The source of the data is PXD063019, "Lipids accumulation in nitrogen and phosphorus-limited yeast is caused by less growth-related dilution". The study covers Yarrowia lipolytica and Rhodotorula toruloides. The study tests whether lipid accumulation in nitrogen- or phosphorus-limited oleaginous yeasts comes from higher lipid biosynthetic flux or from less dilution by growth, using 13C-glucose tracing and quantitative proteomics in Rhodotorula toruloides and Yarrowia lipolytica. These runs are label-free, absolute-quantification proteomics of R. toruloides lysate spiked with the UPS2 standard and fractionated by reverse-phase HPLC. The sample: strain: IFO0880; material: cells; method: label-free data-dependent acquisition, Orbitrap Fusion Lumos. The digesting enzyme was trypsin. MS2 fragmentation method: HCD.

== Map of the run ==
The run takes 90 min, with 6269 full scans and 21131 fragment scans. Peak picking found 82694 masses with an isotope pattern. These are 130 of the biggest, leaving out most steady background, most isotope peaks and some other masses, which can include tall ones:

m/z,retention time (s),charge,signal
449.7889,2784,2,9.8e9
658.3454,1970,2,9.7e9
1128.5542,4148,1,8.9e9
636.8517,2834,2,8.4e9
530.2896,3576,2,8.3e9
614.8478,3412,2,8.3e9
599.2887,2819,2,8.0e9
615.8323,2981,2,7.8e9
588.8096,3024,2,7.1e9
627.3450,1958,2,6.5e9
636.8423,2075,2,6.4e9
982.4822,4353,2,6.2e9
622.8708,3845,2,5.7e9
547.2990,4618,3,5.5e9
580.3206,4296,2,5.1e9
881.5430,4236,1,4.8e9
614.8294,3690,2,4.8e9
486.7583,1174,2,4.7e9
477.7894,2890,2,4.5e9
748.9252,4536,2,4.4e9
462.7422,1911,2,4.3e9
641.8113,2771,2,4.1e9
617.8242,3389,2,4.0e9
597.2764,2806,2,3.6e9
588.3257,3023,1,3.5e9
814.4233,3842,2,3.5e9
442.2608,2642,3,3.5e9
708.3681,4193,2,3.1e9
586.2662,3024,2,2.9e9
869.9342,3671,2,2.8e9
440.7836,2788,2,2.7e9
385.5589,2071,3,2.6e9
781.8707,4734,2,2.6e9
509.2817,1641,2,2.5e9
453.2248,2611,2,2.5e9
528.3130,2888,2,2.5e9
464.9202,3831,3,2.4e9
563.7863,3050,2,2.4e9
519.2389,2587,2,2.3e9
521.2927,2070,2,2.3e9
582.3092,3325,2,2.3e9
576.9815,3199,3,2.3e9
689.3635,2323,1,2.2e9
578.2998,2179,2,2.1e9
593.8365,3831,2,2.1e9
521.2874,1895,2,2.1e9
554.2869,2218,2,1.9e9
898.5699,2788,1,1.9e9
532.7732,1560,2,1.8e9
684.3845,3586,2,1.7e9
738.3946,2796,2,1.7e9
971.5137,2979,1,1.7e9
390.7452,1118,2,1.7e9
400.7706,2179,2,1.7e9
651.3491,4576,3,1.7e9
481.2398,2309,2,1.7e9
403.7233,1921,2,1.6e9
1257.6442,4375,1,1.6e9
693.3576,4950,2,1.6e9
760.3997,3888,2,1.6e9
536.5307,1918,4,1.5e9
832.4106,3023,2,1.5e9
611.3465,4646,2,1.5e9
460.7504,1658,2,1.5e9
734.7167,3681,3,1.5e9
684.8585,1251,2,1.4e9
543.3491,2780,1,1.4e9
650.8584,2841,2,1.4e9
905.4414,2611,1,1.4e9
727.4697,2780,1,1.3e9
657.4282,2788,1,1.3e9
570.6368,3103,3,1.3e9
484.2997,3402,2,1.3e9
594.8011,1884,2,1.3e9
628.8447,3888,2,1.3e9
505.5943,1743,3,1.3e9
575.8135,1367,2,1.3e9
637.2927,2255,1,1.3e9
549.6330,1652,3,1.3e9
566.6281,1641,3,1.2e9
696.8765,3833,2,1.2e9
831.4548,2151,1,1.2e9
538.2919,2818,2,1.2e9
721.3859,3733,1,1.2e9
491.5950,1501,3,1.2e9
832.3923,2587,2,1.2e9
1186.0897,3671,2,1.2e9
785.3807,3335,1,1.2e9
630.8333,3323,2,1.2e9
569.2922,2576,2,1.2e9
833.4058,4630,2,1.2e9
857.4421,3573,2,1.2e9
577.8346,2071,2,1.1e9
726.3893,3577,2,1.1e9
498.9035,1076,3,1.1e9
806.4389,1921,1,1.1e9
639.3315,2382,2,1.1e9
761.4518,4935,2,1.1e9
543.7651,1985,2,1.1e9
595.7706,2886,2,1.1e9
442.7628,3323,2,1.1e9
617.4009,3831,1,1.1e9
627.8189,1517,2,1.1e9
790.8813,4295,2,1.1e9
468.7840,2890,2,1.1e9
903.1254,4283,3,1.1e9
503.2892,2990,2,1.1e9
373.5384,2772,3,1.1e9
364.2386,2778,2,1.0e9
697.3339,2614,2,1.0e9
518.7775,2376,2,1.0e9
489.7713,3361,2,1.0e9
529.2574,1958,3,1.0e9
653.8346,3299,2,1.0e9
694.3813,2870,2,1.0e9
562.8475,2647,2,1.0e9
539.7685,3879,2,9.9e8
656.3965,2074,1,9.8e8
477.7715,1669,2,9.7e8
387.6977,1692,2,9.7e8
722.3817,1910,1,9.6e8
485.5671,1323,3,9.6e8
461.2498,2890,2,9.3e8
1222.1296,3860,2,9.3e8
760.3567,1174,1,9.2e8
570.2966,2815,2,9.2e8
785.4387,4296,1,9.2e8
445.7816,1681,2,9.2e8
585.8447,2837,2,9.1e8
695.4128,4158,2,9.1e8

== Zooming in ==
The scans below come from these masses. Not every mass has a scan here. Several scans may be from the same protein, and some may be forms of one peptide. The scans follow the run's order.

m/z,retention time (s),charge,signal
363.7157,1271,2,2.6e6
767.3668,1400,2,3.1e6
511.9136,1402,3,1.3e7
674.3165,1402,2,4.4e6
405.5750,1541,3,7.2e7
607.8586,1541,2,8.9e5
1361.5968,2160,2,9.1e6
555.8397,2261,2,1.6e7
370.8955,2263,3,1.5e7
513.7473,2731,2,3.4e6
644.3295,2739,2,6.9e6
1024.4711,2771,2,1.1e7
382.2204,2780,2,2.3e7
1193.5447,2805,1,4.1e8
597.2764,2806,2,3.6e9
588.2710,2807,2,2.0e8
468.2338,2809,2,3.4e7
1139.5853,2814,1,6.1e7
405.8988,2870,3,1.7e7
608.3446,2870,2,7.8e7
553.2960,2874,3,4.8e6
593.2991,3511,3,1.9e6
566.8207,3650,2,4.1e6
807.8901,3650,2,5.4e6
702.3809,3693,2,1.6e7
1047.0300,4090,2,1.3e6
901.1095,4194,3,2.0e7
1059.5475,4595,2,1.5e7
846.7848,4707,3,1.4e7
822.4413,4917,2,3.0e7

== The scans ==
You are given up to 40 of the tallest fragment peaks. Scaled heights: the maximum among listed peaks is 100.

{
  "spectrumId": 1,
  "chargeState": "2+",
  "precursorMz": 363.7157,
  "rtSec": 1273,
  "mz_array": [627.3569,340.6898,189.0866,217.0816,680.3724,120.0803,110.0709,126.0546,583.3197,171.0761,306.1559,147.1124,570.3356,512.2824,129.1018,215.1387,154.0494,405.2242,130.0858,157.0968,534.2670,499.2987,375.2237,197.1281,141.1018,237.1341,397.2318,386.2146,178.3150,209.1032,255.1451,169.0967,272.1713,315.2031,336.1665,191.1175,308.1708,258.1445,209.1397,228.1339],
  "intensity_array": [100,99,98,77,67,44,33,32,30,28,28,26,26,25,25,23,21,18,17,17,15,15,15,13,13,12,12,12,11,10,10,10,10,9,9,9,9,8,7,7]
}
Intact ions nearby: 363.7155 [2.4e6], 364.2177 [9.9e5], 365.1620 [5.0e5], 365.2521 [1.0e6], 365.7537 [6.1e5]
Hits: {"VGALNPR": 0.98}
Protein: Putative GAMM1 protein (FGENESH: predicted gene_11.247, A0A0K3CN47)
Peak identities: 627.3569 is y6 | 570.3356 is y5 | 129.1018 is a2 | 157.0968 is b2 | 499.2987 is y4 | 386.2146 is y3 | 255.1451 is y2-NH3 | 272.1713 is y2 | 228.1339 is b3

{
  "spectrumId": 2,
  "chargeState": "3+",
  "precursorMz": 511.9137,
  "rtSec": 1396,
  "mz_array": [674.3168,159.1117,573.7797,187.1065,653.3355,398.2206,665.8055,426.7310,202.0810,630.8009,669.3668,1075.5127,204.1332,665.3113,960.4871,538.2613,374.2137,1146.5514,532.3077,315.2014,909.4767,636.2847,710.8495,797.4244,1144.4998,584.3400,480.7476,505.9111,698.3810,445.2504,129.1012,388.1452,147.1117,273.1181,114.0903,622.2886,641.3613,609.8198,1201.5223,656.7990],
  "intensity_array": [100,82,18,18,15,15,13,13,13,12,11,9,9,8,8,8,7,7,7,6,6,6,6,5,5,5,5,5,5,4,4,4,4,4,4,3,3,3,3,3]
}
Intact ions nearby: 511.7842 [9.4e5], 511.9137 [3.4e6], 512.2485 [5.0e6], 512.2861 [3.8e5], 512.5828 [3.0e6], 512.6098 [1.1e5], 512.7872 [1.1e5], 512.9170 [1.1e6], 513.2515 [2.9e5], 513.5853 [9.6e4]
Hits: {"SVSNADYQHTNLGK": 0.99}
Protein: Large ribosomal subunit protein uL2m (FGENESH: predicted gene_8.105, A0A0K3CFA8)
Peak identities: 674.3168 is y12++ | 159.1117 is y3++ | 573.7797 is y10++ | 187.1065 is b2 | 665.8055 is b12++ | 202.0810 is int(SN) | 630.8009 is y11++ | 669.3668 is y6 | 1075.5127 is y9 | 204.1332 is y2 | 665.3113 is y12-H2O++ | 960.4871 is y8 | 538.2613 is y9++ | 1146.5514 is y10 | 532.3077 is y5 | 797.4244 is y7 | 480.7476 is y8++ | 505.9111 is p-H2O+++ | 129.1012 is y1-H2O | 388.1452 is int(SNAD) | 147.1117 is y1 | 273.1181 is int(SNA) | 622.2886 is y11-NH3++ | 656.7990 is b12-H2O++

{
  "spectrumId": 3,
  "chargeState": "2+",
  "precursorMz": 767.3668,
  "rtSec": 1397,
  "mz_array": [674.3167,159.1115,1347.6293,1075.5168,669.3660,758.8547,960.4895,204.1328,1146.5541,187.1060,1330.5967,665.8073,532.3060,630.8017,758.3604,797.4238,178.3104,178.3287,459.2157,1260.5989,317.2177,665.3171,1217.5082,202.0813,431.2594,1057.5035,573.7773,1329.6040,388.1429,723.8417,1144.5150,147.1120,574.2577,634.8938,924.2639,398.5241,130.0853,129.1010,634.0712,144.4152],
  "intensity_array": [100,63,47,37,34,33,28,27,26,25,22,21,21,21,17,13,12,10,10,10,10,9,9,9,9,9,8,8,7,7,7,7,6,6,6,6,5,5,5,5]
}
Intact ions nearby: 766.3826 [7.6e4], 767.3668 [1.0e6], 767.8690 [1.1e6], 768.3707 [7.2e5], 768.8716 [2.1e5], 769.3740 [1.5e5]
The same neutral mass as scan 2, at another charge and at about the same time. Shared peaks include scan 2's y6, y7, y8, y9, y10, y10++, y11++ and y12++.
Hits: {"SVSNADYQHTNLGK": 0.99}
Protein: Large ribosomal subunit protein uL2m (FGENESH: predicted gene_8.105, A0A0K3CFA8)
Peak identities: 674.3167 is y12++ | 159.1115 is a2 | 1347.6293 is y12 | 1075.5168 is y9 | 669.3660 is y6 | 758.8547 is p-NH3++ | 960.4895 is y8 | 204.1328 is y2 | 1146.5541 is y10 | 187.1060 is b2 | 1330.5967 is b12 | 665.8073 is b12++ | 532.3060 is y5 | 630.8017 is y11++ | 758.3604 is p-H2O++ | 797.4238 is y7 | 459.2157 is b5 | 1260.5989 is y11 | 317.2177 is y3 | 665.3171 is y12-H2O++ | 1217.5082 is b11 | 202.0813 is int(SN) | 431.2594 is y4 | 1057.5035 is y9-H2O | 573.7773 is y10++ | 1329.6040 is y12-H2O | 388.1429 is int(SNAD) | 723.8417 is y13++ | 147.1120 is y1 | 130.0853 is y1-NH3 | 129.1010 is y1-H2O

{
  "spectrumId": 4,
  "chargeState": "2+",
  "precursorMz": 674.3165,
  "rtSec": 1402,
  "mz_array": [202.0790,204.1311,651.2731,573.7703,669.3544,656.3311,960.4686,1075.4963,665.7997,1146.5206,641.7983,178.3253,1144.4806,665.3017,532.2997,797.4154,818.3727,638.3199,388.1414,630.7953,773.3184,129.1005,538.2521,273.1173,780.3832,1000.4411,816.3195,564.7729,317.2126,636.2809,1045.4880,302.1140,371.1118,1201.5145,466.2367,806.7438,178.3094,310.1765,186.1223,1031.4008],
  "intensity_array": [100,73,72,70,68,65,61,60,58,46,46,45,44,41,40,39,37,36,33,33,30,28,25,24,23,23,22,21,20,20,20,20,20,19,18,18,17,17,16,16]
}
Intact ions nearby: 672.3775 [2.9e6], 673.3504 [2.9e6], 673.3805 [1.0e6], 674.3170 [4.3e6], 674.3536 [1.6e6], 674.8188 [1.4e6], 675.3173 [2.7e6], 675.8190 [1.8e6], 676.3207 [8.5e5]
Against scan 3, the neutral mass is about 186.10 Da lighter. The two peak together, so the shorter may have broken off the longer in the ion source. The peaks in common include scan 3's y3, y5, y6, y7, y8, y9, y10++ and y11++. Shifted by that mass: scan 3's b5 to 273.1173 (b3 here), b11 to 1031.4008 (b9 here), b12 to 1144.4806 (b10 here).
Hits: {"SNADYQHTNLGK": 0.99}
Protein: Large ribosomal subunit protein uL2m (FGENESH: predicted gene_8.105, A0A0K3CFA8)
Peak identities: 202.0790 is b2 | 204.1311 is y2 | 573.7703 is y10++ | 669.3544 is y6 | 960.4686 is y8 | 1075.4963 is y9 | 665.7997 is p-NH3++ | 1146.5206 is y10 | 1144.4806 is b10 | 665.3017 is p-H2O++ | 532.2997 is y5 | 797.4154 is y7 | 388.1414 is b4 | 630.7953 is y11++ | 129.1005 is y1-H2O | 538.2521 is y9++ | 273.1173 is b3 | 780.3832 is y7-NH3 | 816.3195 is b7 | 564.7729 is y10-H2O++ | 317.2126 is y3 | 371.1118 is b4-NH3 | 1201.5145 is b11 | 466.2367 is int(HTNL) | 186.1223 is y2-H2O | 1031.4008 is b9

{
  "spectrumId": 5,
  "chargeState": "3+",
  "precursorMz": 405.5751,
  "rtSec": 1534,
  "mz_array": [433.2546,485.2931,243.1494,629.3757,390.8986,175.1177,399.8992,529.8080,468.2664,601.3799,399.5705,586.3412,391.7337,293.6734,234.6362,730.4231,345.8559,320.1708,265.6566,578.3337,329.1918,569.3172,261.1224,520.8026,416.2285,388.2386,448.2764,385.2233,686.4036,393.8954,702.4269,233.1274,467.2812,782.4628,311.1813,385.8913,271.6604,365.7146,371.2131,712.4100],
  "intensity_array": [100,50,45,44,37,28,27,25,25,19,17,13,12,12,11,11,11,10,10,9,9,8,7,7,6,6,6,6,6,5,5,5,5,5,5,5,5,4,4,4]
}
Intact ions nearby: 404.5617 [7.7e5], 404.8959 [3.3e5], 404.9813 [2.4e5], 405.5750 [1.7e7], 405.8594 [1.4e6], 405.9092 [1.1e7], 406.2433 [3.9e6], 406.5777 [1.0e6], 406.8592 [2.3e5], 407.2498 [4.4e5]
Hits: {"RYLPVTPGRR": 0.99}
Protein: Large ribosomal subunit protein uL2m (FGENESH: predicted gene_8.105, A0A0K3CFA8)
Peak identities: 433.2546 is b3 | 485.2931 is y4 | 243.1494 is y4++ | 629.3757 is b5 | 175.1177 is y1 | 399.8992 is p-NH3+++ | 529.8080 is y9++ | 468.2664 is y4-NH3 | 601.3799 is a5 | 399.5705 is p-H2O+++ | 586.3412 is y5 | 391.7337 is y7++ | 293.6734 is y5++ | 234.6362 is y4-NH3++ | 730.4231 is b6 | 320.1708 is b2 | 265.6566 is b4++ | 569.3172 is y5-NH3 | 520.8026 is b9++ | 416.2285 is b3-NH3 | 388.2386 is y3 | 448.2764 is y8++ | 702.4269 is a6 | 467.2812 is y4-H2O | 782.4628 is y7 | 311.1813 is int(PGR) | 365.7146 is b6++ | 371.2131 is y3-NH3 | 712.4100 is b6-H2O

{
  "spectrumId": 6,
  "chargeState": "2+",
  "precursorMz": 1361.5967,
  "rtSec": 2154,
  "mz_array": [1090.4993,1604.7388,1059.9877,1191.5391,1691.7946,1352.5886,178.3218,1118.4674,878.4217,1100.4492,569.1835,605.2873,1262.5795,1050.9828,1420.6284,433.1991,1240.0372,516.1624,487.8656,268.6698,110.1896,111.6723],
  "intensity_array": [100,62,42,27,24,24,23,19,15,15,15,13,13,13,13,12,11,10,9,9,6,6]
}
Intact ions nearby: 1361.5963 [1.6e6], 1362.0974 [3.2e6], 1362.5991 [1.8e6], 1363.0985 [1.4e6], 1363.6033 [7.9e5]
Hits: {"QDGDSTPASTASPSSAATPDSSVTAEER": 0.90}
Protein: Lon protease homolog, mitochondrial (FGENESH: predicted gene_1.188, A0A0K3C6Q9)
Peak identities: 1090.4993 is y10 | 1604.7388 is y16 | 1059.9877 is y22++ | 1191.5391 is y11 | 1691.7946 is y17 | 1352.5886 is p-H2O++ | 1118.4674 is b12 | 878.4217 is y8 | 1100.4492 is b12-H2O | 605.2873 is y5 | 1262.5795 is y12 | 1050.9828 is y22-H2O++ | 1420.6284 is y14 | 433.1991 is y3 | 1240.0372 is y26++

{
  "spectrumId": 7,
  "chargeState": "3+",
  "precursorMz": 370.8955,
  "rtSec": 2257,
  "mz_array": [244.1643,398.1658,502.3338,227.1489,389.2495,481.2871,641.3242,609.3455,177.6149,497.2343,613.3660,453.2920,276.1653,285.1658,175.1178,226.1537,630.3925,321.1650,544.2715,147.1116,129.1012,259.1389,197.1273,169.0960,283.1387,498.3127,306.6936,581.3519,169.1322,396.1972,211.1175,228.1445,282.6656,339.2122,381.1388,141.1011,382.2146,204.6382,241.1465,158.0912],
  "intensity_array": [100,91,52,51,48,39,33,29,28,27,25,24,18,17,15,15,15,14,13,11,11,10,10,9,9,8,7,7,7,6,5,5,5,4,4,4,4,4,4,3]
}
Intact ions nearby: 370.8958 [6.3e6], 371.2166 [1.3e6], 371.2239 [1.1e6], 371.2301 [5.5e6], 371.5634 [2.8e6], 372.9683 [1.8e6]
Hits: {"ARGPVQILTR": 0.99}
Protein: DNA-directed RNA polymerase subunit beta (FGENESH: predicted gene_5.606, A0A0K3CF98)
Peak identities: 502.3338 is y4 | 389.2495 is y3 | 481.2871 is b5 | 609.3455 is b6 | 613.3660 is y5-NH3 | 453.2920 is a5 | 276.1653 is y2 | 285.1658 is b3 | 175.1178 is y1 | 630.3925 is y5 | 259.1389 is y2-NH3 | 306.6936 is y5-H2O++ | 581.3519 is a6 | 211.1175 is b2-NH3 | 228.1445 is b2 | 382.2146 is b4 | 241.1465 is b5++ | 158.0912 is y1-NH3

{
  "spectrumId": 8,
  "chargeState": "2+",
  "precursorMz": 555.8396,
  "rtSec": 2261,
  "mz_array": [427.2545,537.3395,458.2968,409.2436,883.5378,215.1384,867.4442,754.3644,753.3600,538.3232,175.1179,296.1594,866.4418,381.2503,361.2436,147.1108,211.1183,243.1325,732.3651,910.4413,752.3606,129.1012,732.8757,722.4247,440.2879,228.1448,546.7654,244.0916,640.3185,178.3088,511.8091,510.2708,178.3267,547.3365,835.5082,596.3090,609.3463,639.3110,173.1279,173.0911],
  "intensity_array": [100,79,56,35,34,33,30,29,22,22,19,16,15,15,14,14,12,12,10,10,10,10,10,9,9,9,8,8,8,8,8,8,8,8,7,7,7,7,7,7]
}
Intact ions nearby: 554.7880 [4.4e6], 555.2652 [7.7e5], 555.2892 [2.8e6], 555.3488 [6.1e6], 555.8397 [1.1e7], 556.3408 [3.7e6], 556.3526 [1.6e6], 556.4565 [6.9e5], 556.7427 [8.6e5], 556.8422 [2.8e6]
The same neutral mass as scan 7, in a different charge state and at about the same time. Shared peaks include scan 7's b2, b6 and y1.
Hits: {"ARGPVQILTR": 0.98}
Protein: DNA-directed RNA polymerase subunit beta (FGENESH: predicted gene_5.606, A0A0K3CF98)
Peak identities: 883.5378 is y8 | 175.1179 is y1 | 211.1183 is b2-NH3 | 722.4247 is b7 | 228.1448 is b2 | 511.8091 is y9-NH3++ | 547.3365 is p-NH3++ | 835.5082 is b8 | 609.3463 is b6

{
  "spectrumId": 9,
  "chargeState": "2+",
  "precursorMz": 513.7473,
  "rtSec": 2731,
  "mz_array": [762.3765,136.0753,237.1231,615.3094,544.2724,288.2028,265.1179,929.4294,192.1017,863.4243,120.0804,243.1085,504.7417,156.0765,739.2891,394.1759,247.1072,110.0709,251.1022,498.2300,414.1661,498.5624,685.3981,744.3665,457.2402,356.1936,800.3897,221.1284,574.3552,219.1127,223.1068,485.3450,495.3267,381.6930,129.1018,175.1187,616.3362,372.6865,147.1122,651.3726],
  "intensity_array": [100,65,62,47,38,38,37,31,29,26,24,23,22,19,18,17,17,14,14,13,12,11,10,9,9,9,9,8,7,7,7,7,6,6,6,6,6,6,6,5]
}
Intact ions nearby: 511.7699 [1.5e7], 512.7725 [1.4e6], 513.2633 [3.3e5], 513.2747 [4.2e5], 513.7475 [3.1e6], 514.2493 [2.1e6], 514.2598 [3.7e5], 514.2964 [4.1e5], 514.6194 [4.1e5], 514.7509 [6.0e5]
Hits: {"YTFASTLSH": 0.99}
Protein: DNA-directed RNA polymerase subunit beta (FGENESH: predicted gene_5.606, A0A0K3CF98)
Peak identities: 762.3765 is y7 | 136.0753 is imm Y | 237.1231 is a2 | 615.3094 is y6 | 544.2724 is y5 | 265.1179 is b2 | 863.4243 is y8 | 120.0804 is imm F | 243.1085 is y2 | 504.7417 is p-H2O++ | 156.0765 is y1 | 394.1759 is b3-H2O | 247.1072 is b2-H2O | 110.0709 is imm H | 744.3665 is y7-H2O | 457.2402 is y4 | 356.1936 is y3 | 219.1127 is int(FA) | 381.6930 is y7++ | 372.6865 is y7-H2O++

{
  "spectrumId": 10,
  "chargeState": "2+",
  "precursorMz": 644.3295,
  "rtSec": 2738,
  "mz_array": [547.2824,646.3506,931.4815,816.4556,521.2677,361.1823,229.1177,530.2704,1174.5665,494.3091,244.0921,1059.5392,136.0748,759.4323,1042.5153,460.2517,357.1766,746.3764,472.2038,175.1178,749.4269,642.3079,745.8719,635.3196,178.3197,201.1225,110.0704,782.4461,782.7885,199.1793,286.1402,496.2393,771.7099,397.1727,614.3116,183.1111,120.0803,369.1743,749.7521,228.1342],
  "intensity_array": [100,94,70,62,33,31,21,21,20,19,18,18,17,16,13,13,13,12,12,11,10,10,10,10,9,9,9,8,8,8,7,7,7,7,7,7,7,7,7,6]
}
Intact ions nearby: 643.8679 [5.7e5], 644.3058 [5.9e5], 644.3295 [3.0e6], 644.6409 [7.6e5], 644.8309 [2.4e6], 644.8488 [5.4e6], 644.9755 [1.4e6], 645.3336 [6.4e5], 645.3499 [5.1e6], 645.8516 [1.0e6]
Hits: {"LDQDGLVSVGER": 0.99}
Protein: DNA-directed RNA polymerase subunit beta (FGENESH: predicted gene_5.606, A0A0K3CF98)
Peak identities: 547.2824 is y5 | 646.3506 is y6 | 931.4815 is y9 | 816.4556 is y8 | 521.2677 is y10-H2O++ | 361.1823 is y3 | 229.1177 is b2 | 530.2704 is y10++ | 1174.5665 is y11 | 244.0921 is int(DQ) | 1059.5392 is y10 | 759.4323 is y7 | 1042.5153 is y10-NH3 | 460.2517 is y4 | 357.1766 is b3 | 472.2038 is b4 | 175.1178 is y1 | 642.3079 is b6 | 635.3196 is p-H2O++ | 201.1225 is a2 | 286.1402 is int(DGL) | 614.3116 is a6

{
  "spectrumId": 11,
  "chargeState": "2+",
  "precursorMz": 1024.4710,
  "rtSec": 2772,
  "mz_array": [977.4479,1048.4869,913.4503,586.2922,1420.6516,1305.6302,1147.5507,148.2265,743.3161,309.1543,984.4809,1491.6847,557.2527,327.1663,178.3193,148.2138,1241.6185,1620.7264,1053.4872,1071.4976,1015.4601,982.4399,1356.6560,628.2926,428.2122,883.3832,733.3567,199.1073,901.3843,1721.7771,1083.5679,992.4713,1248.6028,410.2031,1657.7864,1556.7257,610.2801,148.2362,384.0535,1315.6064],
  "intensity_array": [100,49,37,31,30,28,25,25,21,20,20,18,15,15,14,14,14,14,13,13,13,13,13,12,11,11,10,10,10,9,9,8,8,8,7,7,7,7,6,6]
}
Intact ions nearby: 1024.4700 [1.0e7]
Hits: {"PTQTEADGTVAPM[Oxidation]FPNEAR": 0.95}
Protein: DNA-directed RNA polymerase subunit beta (FGENESH: predicted gene_5.606, A0A0K3CF98)
Peak identities: 977.4479 is y8 | 1048.4869 is y9 | 913.4503 is y8-CH4SO | 586.2922 is y5 | 1420.6516 is y13 | 1305.6302 is y12 | 1147.5507 is y10 | 743.3161 is b7 | 309.1543 is b3-H2O | 984.4809 is y9-CH4SO | 1491.6847 is y14 | 557.2527 is b5 | 327.1663 is b3 | 1241.6185 is y12-CH4SO | 1620.7264 is y15 | 1053.4872 is b11-H2O | 1071.4976 is b11 | 1015.4601 is p-H2O++ | 982.4399 is b10-H2O | 1356.6560 is y13-CH4SO | 628.2926 is b6 | 428.2122 is b4 | 883.3832 is b9-H2O | 733.3567 is y6 | 199.1073 is b2 | 901.3843 is b9 | 1721.7771 is y16 | 992.4713 is p-CH4SO++ | 1248.6028 is y11 | 410.2031 is b4-H2O | 1657.7864 is y16-CH4SO | 1556.7257 is y15-CH4SO | 610.2801 is b6-H2O

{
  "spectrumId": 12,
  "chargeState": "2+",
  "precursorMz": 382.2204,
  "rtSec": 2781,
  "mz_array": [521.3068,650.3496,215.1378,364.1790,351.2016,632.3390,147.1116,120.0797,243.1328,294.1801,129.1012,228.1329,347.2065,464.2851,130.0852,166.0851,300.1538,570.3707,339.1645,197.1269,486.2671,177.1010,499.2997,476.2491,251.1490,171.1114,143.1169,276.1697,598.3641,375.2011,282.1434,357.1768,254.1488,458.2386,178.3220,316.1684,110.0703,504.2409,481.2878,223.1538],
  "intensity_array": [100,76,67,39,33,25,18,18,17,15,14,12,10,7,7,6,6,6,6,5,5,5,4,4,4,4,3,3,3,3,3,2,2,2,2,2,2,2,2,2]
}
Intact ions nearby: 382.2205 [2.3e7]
Hits: {"LEGLGFK": 0.98}
Protein: BY PROTMAP: gi|472585057|gb|EMS22623.1| bet3 family protein [Rhodosporidium toruloides NP11] gi|647403378|emb|CDR49506.1| RHTO0S27e01112g1_1 [Rhodosporidium toruloides] (FGENESH: predicted gene_6.54, A0A0K3CJD0)
Peak identities: 521.3068 is y5 | 650.3496 is y6 | 215.1378 is a2 | 351.2016 is y3 | 632.3390 is y6-H2O | 147.1116 is y1 | 120.0797 is imm F | 243.1328 is b2 | 294.1801 is y2 | 129.1012 is y1-H2O | 228.1329 is int(GLG) | 464.2851 is y4 | 130.0852 is y1-NH3 | 300.1538 is b3 | 171.1114 is int(GL) | 143.1169 is int(GL-CO) | 276.1697 is y2-H2O | 375.2011 is int(GLGF) | 282.1434 is b3-H2O | 357.1768 is int(EGLG)

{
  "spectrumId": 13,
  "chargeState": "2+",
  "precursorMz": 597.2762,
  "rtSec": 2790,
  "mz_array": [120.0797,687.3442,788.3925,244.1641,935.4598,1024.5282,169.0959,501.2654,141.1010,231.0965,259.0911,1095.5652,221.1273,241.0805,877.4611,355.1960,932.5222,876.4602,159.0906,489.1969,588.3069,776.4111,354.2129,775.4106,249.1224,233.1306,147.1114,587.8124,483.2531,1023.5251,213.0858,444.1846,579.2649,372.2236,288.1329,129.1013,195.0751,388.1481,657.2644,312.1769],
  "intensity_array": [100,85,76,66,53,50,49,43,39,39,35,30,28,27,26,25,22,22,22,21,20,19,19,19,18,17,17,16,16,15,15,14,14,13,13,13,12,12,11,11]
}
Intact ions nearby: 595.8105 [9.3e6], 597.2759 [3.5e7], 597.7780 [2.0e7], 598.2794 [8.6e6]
Hits: {"EEFTWEQPK": 0.99}
Protein: S-adenosylmethionine synthase (AAT19DRAFT_13771, A0A2T0A9U3)
Peak identities: 120.0797 is imm F | 687.3442 is y5 | 788.3925 is y6 | 244.1641 is y2 | 935.4598 is y7 | 501.2654 is y4 | 231.0965 is a2 | 259.0911 is b2 | 221.1273 is int(FT-CO) | 241.0805 is b2-H2O | 355.1960 is y3-NH3 | 159.0906 is imm W | 489.1969 is b4-H2O | 354.2129 is y3-H2O | 249.1224 is int(FT) | 147.1114 is y1 | 483.2531 is y4-H2O | 444.1846 is int(WEQ) | 372.2236 is y3 | 288.1329 is int(TW) | 129.1013 is y1-H2O | 388.1481 is b3-H2O

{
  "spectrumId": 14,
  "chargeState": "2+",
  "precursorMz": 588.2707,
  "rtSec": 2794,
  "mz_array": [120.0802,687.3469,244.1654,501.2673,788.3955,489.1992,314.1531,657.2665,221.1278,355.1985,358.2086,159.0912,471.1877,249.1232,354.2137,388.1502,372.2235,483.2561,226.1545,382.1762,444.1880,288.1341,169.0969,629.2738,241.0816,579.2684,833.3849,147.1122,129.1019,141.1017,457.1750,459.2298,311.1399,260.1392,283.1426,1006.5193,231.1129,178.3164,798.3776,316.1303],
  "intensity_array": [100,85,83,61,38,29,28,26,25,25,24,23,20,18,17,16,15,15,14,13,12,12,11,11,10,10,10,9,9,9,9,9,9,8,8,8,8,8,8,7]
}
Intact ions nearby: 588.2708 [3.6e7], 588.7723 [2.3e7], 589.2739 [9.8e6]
Hits: {"EE[Dehydrated]FTWEQPK": 0.40, "E[Dehydrated]EFTWEQPK": 0.40, "EEFT[Dehydrated]WEQPK": 0.05}
Protein: S-adenosylmethionine synthase (AAT19DRAFT_13771, A0A2T0A9U3)
Peak identities under the best match: 120.0802 is imm F | 687.3469 is y5 | 244.1654 is y2 | 501.2673 is y4 | 788.3955 is y6 | 489.1992 is b4 | 657.2665 is b5-H2O | 221.1278 is int(FT-CO) | 355.1985 is y3-NH3 | 159.0912 is imm W | 471.1877 is b4-H2O | 249.1232 is int(FT) | 354.2137 is y3-H2O | 388.1502 is b3 | 372.2235 is y3 | 483.2561 is y4-H2O | 226.1545 is y2-H2O | 444.1880 is int(WEQ) | 288.1341 is int(TW) | 241.0816 is b2 | 579.2684 is p-H2O++ | 147.1122 is y1 | 129.1019 is y1-H2O | 459.2298 is y7-H2O++ | 260.1392 is int(TW-CO) | 231.1129 is int(FT-H2O) | 316.1303 is int(WE)

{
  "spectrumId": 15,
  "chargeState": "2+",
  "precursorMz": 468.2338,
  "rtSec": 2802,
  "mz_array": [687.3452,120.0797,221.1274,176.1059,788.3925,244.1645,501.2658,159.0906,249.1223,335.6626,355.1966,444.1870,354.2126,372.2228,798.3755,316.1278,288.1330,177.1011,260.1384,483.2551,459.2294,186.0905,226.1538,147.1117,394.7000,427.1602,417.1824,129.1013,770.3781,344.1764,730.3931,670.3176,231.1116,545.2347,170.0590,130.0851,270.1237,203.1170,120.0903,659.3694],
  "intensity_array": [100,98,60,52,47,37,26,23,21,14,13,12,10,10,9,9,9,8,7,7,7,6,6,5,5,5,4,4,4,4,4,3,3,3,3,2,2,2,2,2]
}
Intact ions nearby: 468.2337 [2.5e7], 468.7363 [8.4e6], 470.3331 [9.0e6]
Relative to scan 13, this peptide measures about 258.08 Da lighter. Shared peaks include scan 13's y1, y2, y3, y4, y5 and y6.
Hits: {"FTWEQPK": 0.99}
Protein: S-adenosylmethionine synthase (AAT19DRAFT_13771, A0A2T0A9U3)
Peak identities: 687.3452 is y5 | 120.0797 is imm F | 221.1274 is a2 | 788.3925 is y6 | 244.1645 is y2 | 501.2658 is y4 | 159.0906 is imm W | 249.1223 is b2 | 335.6626 is y5-NH3++ | 355.1966 is y3-NH3 | 444.1870 is int(WEQ) | 354.2126 is y3-H2O | 372.2228 is y3 | 316.1278 is int(WE) | 288.1330 is int(TW) | 260.1384 is int(TW-CO) | 483.2551 is y4-H2O | 459.2294 is p-H2O++ | 226.1538 is y2-H2O | 147.1117 is y1 | 394.7000 is y6++ | 129.1013 is y1-H2O | 770.3781 is y6-H2O | 344.1764 is y5++ | 670.3176 is y5-NH3 | 231.1116 is b2-H2O | 545.2347 is int(TWEQ) | 130.0851 is y1-NH3 | 270.1237 is int(TW-H2O)

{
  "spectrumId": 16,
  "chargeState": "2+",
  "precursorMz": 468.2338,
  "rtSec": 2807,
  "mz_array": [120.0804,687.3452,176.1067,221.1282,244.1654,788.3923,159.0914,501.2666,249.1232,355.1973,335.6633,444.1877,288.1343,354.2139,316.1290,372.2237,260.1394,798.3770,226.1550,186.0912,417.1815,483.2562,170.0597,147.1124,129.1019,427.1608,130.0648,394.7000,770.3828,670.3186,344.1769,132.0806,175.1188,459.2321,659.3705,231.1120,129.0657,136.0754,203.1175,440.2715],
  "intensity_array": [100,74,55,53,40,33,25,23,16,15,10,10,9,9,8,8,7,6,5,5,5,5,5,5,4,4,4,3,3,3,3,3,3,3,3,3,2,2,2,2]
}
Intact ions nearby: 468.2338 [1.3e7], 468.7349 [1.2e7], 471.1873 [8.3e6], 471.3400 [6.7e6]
Same precursor as scan 15 and at about the same time. Shared peaks include that scan's y1, y2, y3, y4, y5, y5++, y6 and y6++.
Hits: {"FTWEQPK": 0.99}
Protein: S-adenosylmethionine synthase (AAT19DRAFT_13771, A0A2T0A9U3)
Peak identities: 120.0804 is imm F | 687.3452 is y5 | 221.1282 is a2 | 244.1654 is y2 | 788.3923 is y6 | 159.0914 is imm W | 501.2666 is y4 | 249.1232 is b2 | 355.1973 is y3-NH3 | 335.6633 is y5-NH3++ | 444.1877 is int(WEQ) | 288.1343 is int(TW) | 354.2139 is y3-H2O | 316.1290 is int(WE) | 372.2237 is y3 | 260.1394 is int(TW-CO) | 226.1550 is y2-H2O | 483.2562 is y4-H2O | 147.1124 is y1 | 129.1019 is y1-H2O | 394.7000 is y6++ | 770.3828 is y6-H2O | 670.3186 is y5-NH3 | 344.1769 is y5++ | 459.2321 is p-H2O++ | 231.1120 is b2-H2O

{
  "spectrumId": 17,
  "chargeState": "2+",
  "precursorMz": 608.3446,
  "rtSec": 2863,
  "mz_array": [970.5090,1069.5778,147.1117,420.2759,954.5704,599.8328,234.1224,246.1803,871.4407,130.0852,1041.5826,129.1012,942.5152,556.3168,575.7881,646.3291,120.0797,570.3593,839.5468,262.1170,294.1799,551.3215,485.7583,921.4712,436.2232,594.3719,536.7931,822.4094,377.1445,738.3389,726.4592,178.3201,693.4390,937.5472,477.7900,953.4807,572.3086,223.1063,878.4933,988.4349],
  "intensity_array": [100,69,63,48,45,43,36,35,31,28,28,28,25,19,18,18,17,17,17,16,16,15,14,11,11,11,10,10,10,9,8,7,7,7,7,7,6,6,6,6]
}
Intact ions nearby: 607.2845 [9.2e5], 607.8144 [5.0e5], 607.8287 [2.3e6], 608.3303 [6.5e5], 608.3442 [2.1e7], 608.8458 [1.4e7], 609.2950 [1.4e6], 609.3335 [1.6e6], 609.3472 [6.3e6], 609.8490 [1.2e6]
Hits: {"NFDLRPGAVVK": 0.99}
Protein: S-adenosylmethionine synthase (AAT19DRAFT_13771, A0A2T0A9U3)
Peak identities: 970.5090 is b9 | 1069.5778 is b10 | 147.1117 is y1 | 420.2759 is y8++ | 954.5704 is y9 | 599.8328 is p-NH3++ | 234.1224 is a2 | 246.1803 is y2 | 871.4407 is b8 | 130.0852 is y1-NH3 | 1041.5826 is a10 | 129.1012 is y1-H2O | 942.5152 is a9 | 646.3291 is b5 | 120.0797 is imm F | 570.3593 is y6 | 839.5468 is y8 | 262.1170 is b2 | 551.3215 is y10++ | 485.7583 is b9++ | 436.2232 is b8++ | 377.1445 is b3 | 726.4592 is y7 | 937.5472 is y9-NH3 | 477.7900 is y9++ | 953.4807 is b9-NH3

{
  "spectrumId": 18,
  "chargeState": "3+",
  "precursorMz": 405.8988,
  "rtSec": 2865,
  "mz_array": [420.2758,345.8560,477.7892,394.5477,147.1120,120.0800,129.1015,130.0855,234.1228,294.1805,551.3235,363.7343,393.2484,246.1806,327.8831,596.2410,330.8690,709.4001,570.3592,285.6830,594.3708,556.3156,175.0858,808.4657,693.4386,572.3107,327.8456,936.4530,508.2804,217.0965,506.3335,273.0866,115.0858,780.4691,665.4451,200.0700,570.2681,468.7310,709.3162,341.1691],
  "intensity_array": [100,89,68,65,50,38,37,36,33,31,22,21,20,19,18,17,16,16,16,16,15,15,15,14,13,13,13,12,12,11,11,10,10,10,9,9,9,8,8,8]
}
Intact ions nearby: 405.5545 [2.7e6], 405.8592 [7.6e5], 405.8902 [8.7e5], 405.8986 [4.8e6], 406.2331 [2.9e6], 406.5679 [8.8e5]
Same neutral mass as scan 17, in a different charge state and at about the same time. The peaks in common include scan 17's y1, y2, y6, y8++, y9++ and y10++.
Hits: {"NFDLRPGAVVK": 0.99}
Protein: S-adenosylmethionine synthase (AAT19DRAFT_13771, A0A2T0A9U3)
Peak identities: 420.2758 is y8++ | 477.7892 is y9++ | 147.1120 is y1 | 120.0800 is imm F | 129.1015 is y1-H2O | 130.0855 is y1-NH3 | 234.1228 is a2 | 551.3235 is y10++ | 363.7343 is y7++ | 246.1806 is y2 | 570.3592 is y6 | 285.6830 is y6++

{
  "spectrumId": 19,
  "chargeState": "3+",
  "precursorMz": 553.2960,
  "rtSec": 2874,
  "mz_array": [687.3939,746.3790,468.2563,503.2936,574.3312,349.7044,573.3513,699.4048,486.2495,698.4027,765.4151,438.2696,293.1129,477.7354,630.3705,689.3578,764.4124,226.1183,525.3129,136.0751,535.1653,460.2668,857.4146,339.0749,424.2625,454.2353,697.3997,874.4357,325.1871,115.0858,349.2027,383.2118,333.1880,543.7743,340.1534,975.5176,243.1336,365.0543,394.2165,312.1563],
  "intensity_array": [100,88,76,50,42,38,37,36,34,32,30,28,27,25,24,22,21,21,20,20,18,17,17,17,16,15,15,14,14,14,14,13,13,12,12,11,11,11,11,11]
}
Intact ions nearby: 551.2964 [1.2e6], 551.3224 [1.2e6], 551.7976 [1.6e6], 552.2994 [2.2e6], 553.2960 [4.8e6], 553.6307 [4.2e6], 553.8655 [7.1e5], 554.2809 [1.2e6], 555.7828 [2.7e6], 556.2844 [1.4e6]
Hits: {"GRFVIGGPQGDAGLTGR": 0.99}
Protein: S-adenosylmethionine synthase (AAT19DRAFT_13771, A0A2T0A9U3)
Peak identities: 687.3939 is b7 | 746.3790 is y8 | 503.2936 is y5 | 574.3312 is y6 | 573.3513 is b5 | 486.2495 is y10++ | 477.7354 is y10-NH3++ | 630.3705 is b6 | 689.3578 is y7 | 226.1183 is int(PQ) | 460.2668 is b4 | 857.4146 is y9-NH3 | 874.4357 is y9 | 325.1871 is int(IGGP) | 333.1880 is y3

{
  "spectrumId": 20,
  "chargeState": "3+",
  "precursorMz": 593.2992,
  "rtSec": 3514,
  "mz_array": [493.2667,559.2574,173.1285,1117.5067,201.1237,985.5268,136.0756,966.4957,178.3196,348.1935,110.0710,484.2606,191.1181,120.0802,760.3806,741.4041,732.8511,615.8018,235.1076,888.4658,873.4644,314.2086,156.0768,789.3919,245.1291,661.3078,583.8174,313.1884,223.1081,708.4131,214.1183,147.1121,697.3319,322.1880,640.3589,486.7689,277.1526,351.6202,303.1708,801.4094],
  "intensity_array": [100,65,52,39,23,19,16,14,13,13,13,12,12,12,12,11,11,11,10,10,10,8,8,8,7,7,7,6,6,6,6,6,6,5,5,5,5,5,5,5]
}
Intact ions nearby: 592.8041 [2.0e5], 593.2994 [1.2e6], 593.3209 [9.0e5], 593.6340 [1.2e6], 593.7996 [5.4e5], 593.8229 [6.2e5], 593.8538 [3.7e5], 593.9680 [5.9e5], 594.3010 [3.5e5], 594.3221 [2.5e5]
Hits: {"SIIAYIPGEGHNLQEH": 0.90}
Protein: BY PROTMAP: gi|342320993|gb|EGU12931.1| Shy11 [Rhodotorula glutinis ATCC 204091] (FGENESH: predicted gene_5.430, A0A0K3CB94)
Peak identities: 559.2574 is y10++ | 173.1285 is a2 | 1117.5067 is y10 | 201.1237 is b2 | 136.0756 is imm Y | 348.1935 is int(IAY) | 110.0710 is imm H | 732.8511 is y13++ | 615.8018 is y11++ | 235.1076 is int(AY) | 314.2086 is b3 | 156.0768 is y1 | 789.3919 is y14++ | 697.3319 is y12++

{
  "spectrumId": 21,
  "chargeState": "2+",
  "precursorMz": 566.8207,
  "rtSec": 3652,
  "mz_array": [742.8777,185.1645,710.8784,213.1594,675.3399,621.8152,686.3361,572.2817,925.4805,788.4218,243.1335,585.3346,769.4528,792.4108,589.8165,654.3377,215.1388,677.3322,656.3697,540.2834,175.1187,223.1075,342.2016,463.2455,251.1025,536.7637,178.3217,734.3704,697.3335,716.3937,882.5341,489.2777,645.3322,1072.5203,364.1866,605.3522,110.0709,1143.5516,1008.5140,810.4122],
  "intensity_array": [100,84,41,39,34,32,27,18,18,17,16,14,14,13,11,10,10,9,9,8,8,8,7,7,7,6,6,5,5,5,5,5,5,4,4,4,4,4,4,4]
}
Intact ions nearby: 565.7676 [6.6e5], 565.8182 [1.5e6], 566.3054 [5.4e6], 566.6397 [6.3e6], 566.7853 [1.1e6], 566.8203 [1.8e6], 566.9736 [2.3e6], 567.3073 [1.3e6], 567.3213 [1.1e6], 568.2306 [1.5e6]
Hits: {"SYILAPAELR": 0.90}
Protein: Large ribosomal subunit protein uL2m (FGENESH: predicted gene_8.105, A0A0K3CFA8)
Peak identities: 585.3346 is y5 | 769.4528 is y7 | 656.3697 is y6 | 175.1187 is y1 | 223.1075 is a2 | 251.1025 is b2 | 716.3937 is b7 | 882.5341 is y8 | 364.1866 is b3

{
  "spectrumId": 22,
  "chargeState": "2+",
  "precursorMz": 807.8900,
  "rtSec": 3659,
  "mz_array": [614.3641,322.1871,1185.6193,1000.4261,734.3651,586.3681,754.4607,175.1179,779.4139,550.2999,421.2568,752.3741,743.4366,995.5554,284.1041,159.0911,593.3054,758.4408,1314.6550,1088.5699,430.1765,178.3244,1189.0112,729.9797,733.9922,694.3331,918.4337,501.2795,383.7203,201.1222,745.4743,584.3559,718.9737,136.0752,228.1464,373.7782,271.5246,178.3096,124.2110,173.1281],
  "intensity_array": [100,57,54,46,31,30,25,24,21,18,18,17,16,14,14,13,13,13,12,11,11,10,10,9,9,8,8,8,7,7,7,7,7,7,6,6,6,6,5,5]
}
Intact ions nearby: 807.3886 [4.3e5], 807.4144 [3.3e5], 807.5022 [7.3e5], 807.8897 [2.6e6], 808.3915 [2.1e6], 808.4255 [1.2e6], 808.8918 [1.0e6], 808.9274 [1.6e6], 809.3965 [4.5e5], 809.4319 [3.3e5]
Hits: {"WNEPSNEDILLER": 0.90}
Protein: Putative GAMM1 protein (FGENESH: predicted gene_11.247, A0A0K3CN47)
Peak identities: 1185.6193 is y10 | 175.1179 is y1 | 284.1041 is b2-NH3 | 159.0911 is imm W | 593.3054 is y10++ | 758.4408 is y6 | 1314.6550 is y11 | 1088.5699 is y9 | 430.1765 is b3

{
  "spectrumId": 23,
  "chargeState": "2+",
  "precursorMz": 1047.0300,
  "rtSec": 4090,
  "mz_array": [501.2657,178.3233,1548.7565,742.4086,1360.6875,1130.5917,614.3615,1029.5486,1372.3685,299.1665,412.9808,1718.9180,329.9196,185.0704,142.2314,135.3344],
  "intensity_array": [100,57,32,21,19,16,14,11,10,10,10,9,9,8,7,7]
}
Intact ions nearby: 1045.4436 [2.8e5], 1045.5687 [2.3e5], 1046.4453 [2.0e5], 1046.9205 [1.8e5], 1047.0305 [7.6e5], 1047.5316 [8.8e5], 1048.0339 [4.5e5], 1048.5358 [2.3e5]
Hits: {"VFQGLGMTETTSVGAIPAADK": 0.90}
Protein: BY PROTMAP: gi|472581288|gb|EMS19032.1| phenylacetyl-CoA ligase [Rhodosporidium toruloides NP11] gi|647399913|emb|CDR44894.1| RHTO0S10e02696g1_1 [Rhodosporidium toruloides] (FGENESH: predicted gene_6.288, A0A0K3CG56)
Peak identities: 501.2657 is y5 | 1548.7565 is y16 | 742.4086 is y8 | 1360.6875 is y14 | 1130.5917 is y12 | 614.3615 is y6 | 1029.5486 is y11

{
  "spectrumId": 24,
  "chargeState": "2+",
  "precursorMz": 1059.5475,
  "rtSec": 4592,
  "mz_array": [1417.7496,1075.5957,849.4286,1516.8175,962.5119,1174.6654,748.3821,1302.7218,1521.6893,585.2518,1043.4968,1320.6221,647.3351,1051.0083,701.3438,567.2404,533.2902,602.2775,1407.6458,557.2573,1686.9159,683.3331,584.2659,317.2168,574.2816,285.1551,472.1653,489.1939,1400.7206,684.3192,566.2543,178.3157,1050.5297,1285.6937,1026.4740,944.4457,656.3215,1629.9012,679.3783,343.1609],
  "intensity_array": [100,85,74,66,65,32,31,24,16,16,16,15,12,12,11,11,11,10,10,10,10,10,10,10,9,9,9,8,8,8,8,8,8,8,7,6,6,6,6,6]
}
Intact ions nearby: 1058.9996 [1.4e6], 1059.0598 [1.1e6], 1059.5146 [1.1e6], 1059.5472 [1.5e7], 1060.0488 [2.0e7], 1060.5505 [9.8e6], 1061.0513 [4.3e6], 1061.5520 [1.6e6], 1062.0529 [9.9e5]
Hits: {"STENGLVDQVLLTTNSEGLK": 0.99}
Protein: DNA-directed RNA polymerase subunit beta (FGENESH: predicted gene_5.606, A0A0K3CF98)
Peak identities: 1417.7496 is y13 | 1075.5957 is y10 | 849.4286 is y8 | 1516.8175 is y14 | 962.5119 is y9 | 1174.6654 is y11 | 748.3821 is y7 | 1302.7218 is y12 | 585.2518 is b6-NH3 | 1043.4968 is b10 | 647.3351 is y6 | 701.3438 is b7 | 533.2902 is y5 | 602.2775 is b6 | 1686.9159 is y16 | 683.3331 is b7-H2O | 584.2659 is b6-H2O | 317.2168 is y3 | 574.2816 is a6 | 285.1551 is int(NGL) | 472.1653 is b5-NH3 | 489.1939 is b5 | 1400.7206 is y13-NH3 | 684.3192 is b7-NH3 | 1285.6937 is y12-NH3 | 1026.4740 is b10-NH3 | 1629.9012 is y15 | 343.1609 is int(VDQ)

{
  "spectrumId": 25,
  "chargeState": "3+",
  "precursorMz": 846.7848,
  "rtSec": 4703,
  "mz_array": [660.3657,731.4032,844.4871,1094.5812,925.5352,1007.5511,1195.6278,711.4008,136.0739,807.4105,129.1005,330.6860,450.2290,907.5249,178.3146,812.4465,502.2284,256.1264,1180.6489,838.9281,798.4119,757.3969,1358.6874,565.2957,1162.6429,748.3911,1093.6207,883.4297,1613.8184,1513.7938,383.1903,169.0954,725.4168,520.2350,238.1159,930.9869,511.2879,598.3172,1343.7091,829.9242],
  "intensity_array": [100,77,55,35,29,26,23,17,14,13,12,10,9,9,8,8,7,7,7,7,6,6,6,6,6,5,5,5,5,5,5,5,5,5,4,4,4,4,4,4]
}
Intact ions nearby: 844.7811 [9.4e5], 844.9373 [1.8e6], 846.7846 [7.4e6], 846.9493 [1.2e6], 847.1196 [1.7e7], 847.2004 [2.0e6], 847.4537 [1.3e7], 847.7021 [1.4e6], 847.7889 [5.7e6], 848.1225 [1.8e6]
Hits: {"TLKPDGISIPASYTSYLAPISTSR": 0.99}
Protein: Protein arginine N-methyltransferase (FGENESH: predicted gene_1.567, A0A0K3CC19)
Peak identities: 660.3657 is y6 | 731.4032 is y7 | 844.4871 is y8 | 1094.5812 is y10 | 925.5352 is b9 | 1007.5511 is y9 | 1195.6278 is y11 | 136.0739 is imm Y | 807.4105 is y15++ | 330.6860 is y6++ | 450.2290 is y4 | 907.5249 is b9-H2O | 812.4465 is b8 | 256.1264 is int(PAS) | 1180.6489 is b12 | 838.9281 is b16-H2O++ | 798.4119 is y15-H2O++ | 757.3969 is b15-H2O++ | 1358.6874 is y12 | 1162.6429 is b12-H2O | 1093.6207 is b11 | 1613.8184 is y15 | 1513.7938 is b15-H2O | 383.1903 is int(PDGI) | 169.0954 is int(PA) | 725.4168 is b7 | 520.2350 is int(PASYT) | 238.1159 is int(PAS-H2O) | 930.9869 is b18-H2O++ | 598.3172 is y11++ | 1343.7091 is b13

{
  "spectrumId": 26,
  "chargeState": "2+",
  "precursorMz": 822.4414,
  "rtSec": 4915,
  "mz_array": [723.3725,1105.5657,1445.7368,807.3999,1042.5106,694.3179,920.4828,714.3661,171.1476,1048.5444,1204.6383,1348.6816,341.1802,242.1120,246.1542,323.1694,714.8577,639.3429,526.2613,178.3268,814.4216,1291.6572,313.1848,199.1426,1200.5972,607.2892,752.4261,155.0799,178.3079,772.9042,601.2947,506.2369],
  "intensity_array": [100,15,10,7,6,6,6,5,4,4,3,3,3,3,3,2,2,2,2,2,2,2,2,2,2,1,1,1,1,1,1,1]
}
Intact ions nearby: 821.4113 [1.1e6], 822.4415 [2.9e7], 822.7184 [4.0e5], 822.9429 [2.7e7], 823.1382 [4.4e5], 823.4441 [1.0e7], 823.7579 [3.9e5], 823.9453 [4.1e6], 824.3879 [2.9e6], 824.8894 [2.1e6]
Hits: {"VVPGSVGQLLSTMEAR": 0.99}
Protein: BY PROTMAP: gi|472581288|gb|EMS19032.1| phenylacetyl-CoA ligase [Rhodosporidium toruloides NP11] gi|647399913|emb|CDR44894.1| RHTO0S10e02696g1_1 [Rhodosporidium toruloides] (FGENESH: predicted gene_6.288, A0A0K3CG56)
Peak identities: 723.3725 is y14++ | 1105.5657 is y10 | 1445.7368 is y14 | 807.3999 is y7 | 694.3179 is y6 | 920.4828 is y8 | 714.3661 is y14-H2O++ | 171.1476 is a2 | 1048.5444 is y9 | 1204.6383 is y11 | 1348.6816 is y13 | 341.1802 is int(VPGS) | 242.1120 is int(PGS) | 246.1542 is y2 | 714.8577 is y14-NH3++ | 526.2613 is int(PGSVGQ) | 1291.6572 is y12 | 199.1426 is b2 | 607.2892 is y5 | 155.0799 is int(PG) | 772.9042 is y15++ | 506.2369 is y4

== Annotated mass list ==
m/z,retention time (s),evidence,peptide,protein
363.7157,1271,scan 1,VGALNPR,Putative GAMM1 protein (A0A0K3CN47)
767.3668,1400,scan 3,SVSNADYQHTNLGK,Large ribosomal subunit protein uL2m (A0A0K3CFA8)
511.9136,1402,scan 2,SVSNADYQHTNLGK,Large ribosomal subunit protein uL2m (A0A0K3CFA8)
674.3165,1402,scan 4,SNADYQHTNLGK,Large ribosomal subunit protein uL2m (A0A0K3CFA8)
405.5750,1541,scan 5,RYLPVTPGRR,Large ribosomal subunit protein uL2m (A0A0K3CFA8)
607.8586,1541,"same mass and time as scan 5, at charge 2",RYLPVTPGRR,Large ribosomal subunit protein uL2m (A0A0K3CFA8)
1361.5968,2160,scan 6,QDGDSTPASTASPSSAATPDSSVTAEER,"Lon protease homolog, mitochondrial (A0A0K3C6Q9)"
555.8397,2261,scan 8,ARGPVQILTR,DNA-directed RNA polymerase subunit beta (A0A0K3CF98)
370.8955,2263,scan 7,ARGPVQILTR,DNA-directed RNA polymerase subunit beta (A0A0K3CF98)
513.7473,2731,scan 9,YTFASTLSH,DNA-directed RNA polymerase subunit beta (A0A0K3CF98)
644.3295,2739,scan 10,LDQDGLVSVGER,DNA-directed RNA polymerase subunit beta (A0A0K3CF98)
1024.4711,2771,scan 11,PTQTEADGTVAPM[Oxidation]FPNEAR,DNA-directed RNA polymerase subunit beta (A0A0K3CF98)
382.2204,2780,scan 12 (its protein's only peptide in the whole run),LEGLGFK,BY PROTMAP: gi|472585057|gb|EMS22623.1| bet3 family protein [Rhodosporidium toruloides NP11] gi|647403378|emb|CDR49506.1| RHTO0S27e01112g1_1 [Rhodosporidium toruloides] (A0A0K3CJD0) (rests on one peptide)
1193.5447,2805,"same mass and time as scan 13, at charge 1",EEFTWEQPK,S-adenosylmethionine synthase (A0A2T0A9U3)
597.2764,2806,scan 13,EEFTWEQPK,S-adenosylmethionine synthase (A0A2T0A9U3)
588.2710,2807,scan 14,EE[Dehydrated]FTWEQPK (site uncertain),S-adenosylmethionine synthase (A0A2T0A9U3)
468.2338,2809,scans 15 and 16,FTWEQPK,S-adenosylmethionine synthase (A0A2T0A9U3)
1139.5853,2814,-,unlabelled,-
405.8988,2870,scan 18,NFDLRPGAVVK,S-adenosylmethionine synthase (A0A2T0A9U3)
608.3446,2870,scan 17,NFDLRPGAVVK,S-adenosylmethionine synthase (A0A2T0A9U3)
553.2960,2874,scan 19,GRFVIGGPQGDAGLTGR,S-adenosylmethionine synthase (A0A2T0A9U3)
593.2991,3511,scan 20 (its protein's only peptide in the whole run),SIIAYIPGEGHNLQEH,BY PROTMAP: gi|342320993|gb|EGU12931.1| Shy11 [Rhodotorula glutinis ATCC 204091] (A0A0K3CB94) (rests on one peptide)
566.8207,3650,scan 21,SYILAPAELR,Large ribosomal subunit protein uL2m (A0A0K3CFA8)
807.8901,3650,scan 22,WNEPSNEDILLER,Putative GAMM1 protein (A0A0K3CN47)
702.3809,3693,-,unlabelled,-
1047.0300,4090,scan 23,VFQGLGMTETTSVGAIPAADK,BY PROTMAP: gi|472581288|gb|EMS19032.1| phenylacetyl-CoA ligase [Rhodosporidium toruloides NP11] gi|647399913|emb|CDR44894.1| RHTO0S10e02696g1_1 [Rhodosporidium toruloides] (A0A0K3CG56)
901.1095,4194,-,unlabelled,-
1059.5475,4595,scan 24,STENGLVDQVLLTTNSEGLK,DNA-directed RNA polymerase subunit beta (A0A0K3CF98)
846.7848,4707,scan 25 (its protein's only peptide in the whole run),TLKPDGISIPASYTSYLAPISTSR,Protein arginine N-methyltransferase (A0A0K3CC19) (rests on one peptide)
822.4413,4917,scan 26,VVPGSVGQLLSTMEAR,BY PROTMAP: gi|472581288|gb|EMS19032.1| phenylacetyl-CoA ligase [Rhodosporidium toruloides NP11] gi|647399913|emb|CDR44894.1| RHTO0S10e02696g1_1 [Rhodosporidium toruloides] (A0A0K3CG56)

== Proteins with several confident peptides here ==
- Scans 1 and 22: 2 peptides of Putative GAMM1 protein (FGENESH: predicted gene_11.247, A0A0K3CN47). These scans cover residues 162-181 of its 337 residues.
- Scans 2, 3, 4, 5 and 21: 4 peptides of Large ribosomal subunit protein uL2m (FGENESH: predicted gene_8.105, A0A0K3CFA8). These scans cover residues 62-71, 159-168 and 315-328 of its 407 residues.
- Scans 7, 8, 9, 10, 11 and 24: 5 peptides of DNA-directed RNA polymerase subunit beta (FGENESH: predicted gene_5.606, A0A0K3CF98). These scans cover residues 121-139, 511-519, 915-926, 965-984 and 1129-1138 of its 1254 residues.
- Scans 13, 14, 15, 16, 17, 18 and 19: 4 peptides of S-adenosylmethionine synthase (AAT19DRAFT_13771, A0A2T0A9U3). These scans cover residues 276-292, 382-392 and 413-421 of its 425 residues.
- Scans 23 and 26: 2 peptides of BY PROTMAP: gi|472581288|gb|EMS19032.1| phenylacetyl-CoA ligase [Rhodosporidium toruloides NP11] gi|647399913|emb|CDR44894.1| RHTO0S10e02696g1_1 [Rhodosporidium toruloides] (FGENESH: predicted gene_6.288, A0A0K3CG56). These scans cover residues 337-373 of its 553 residues.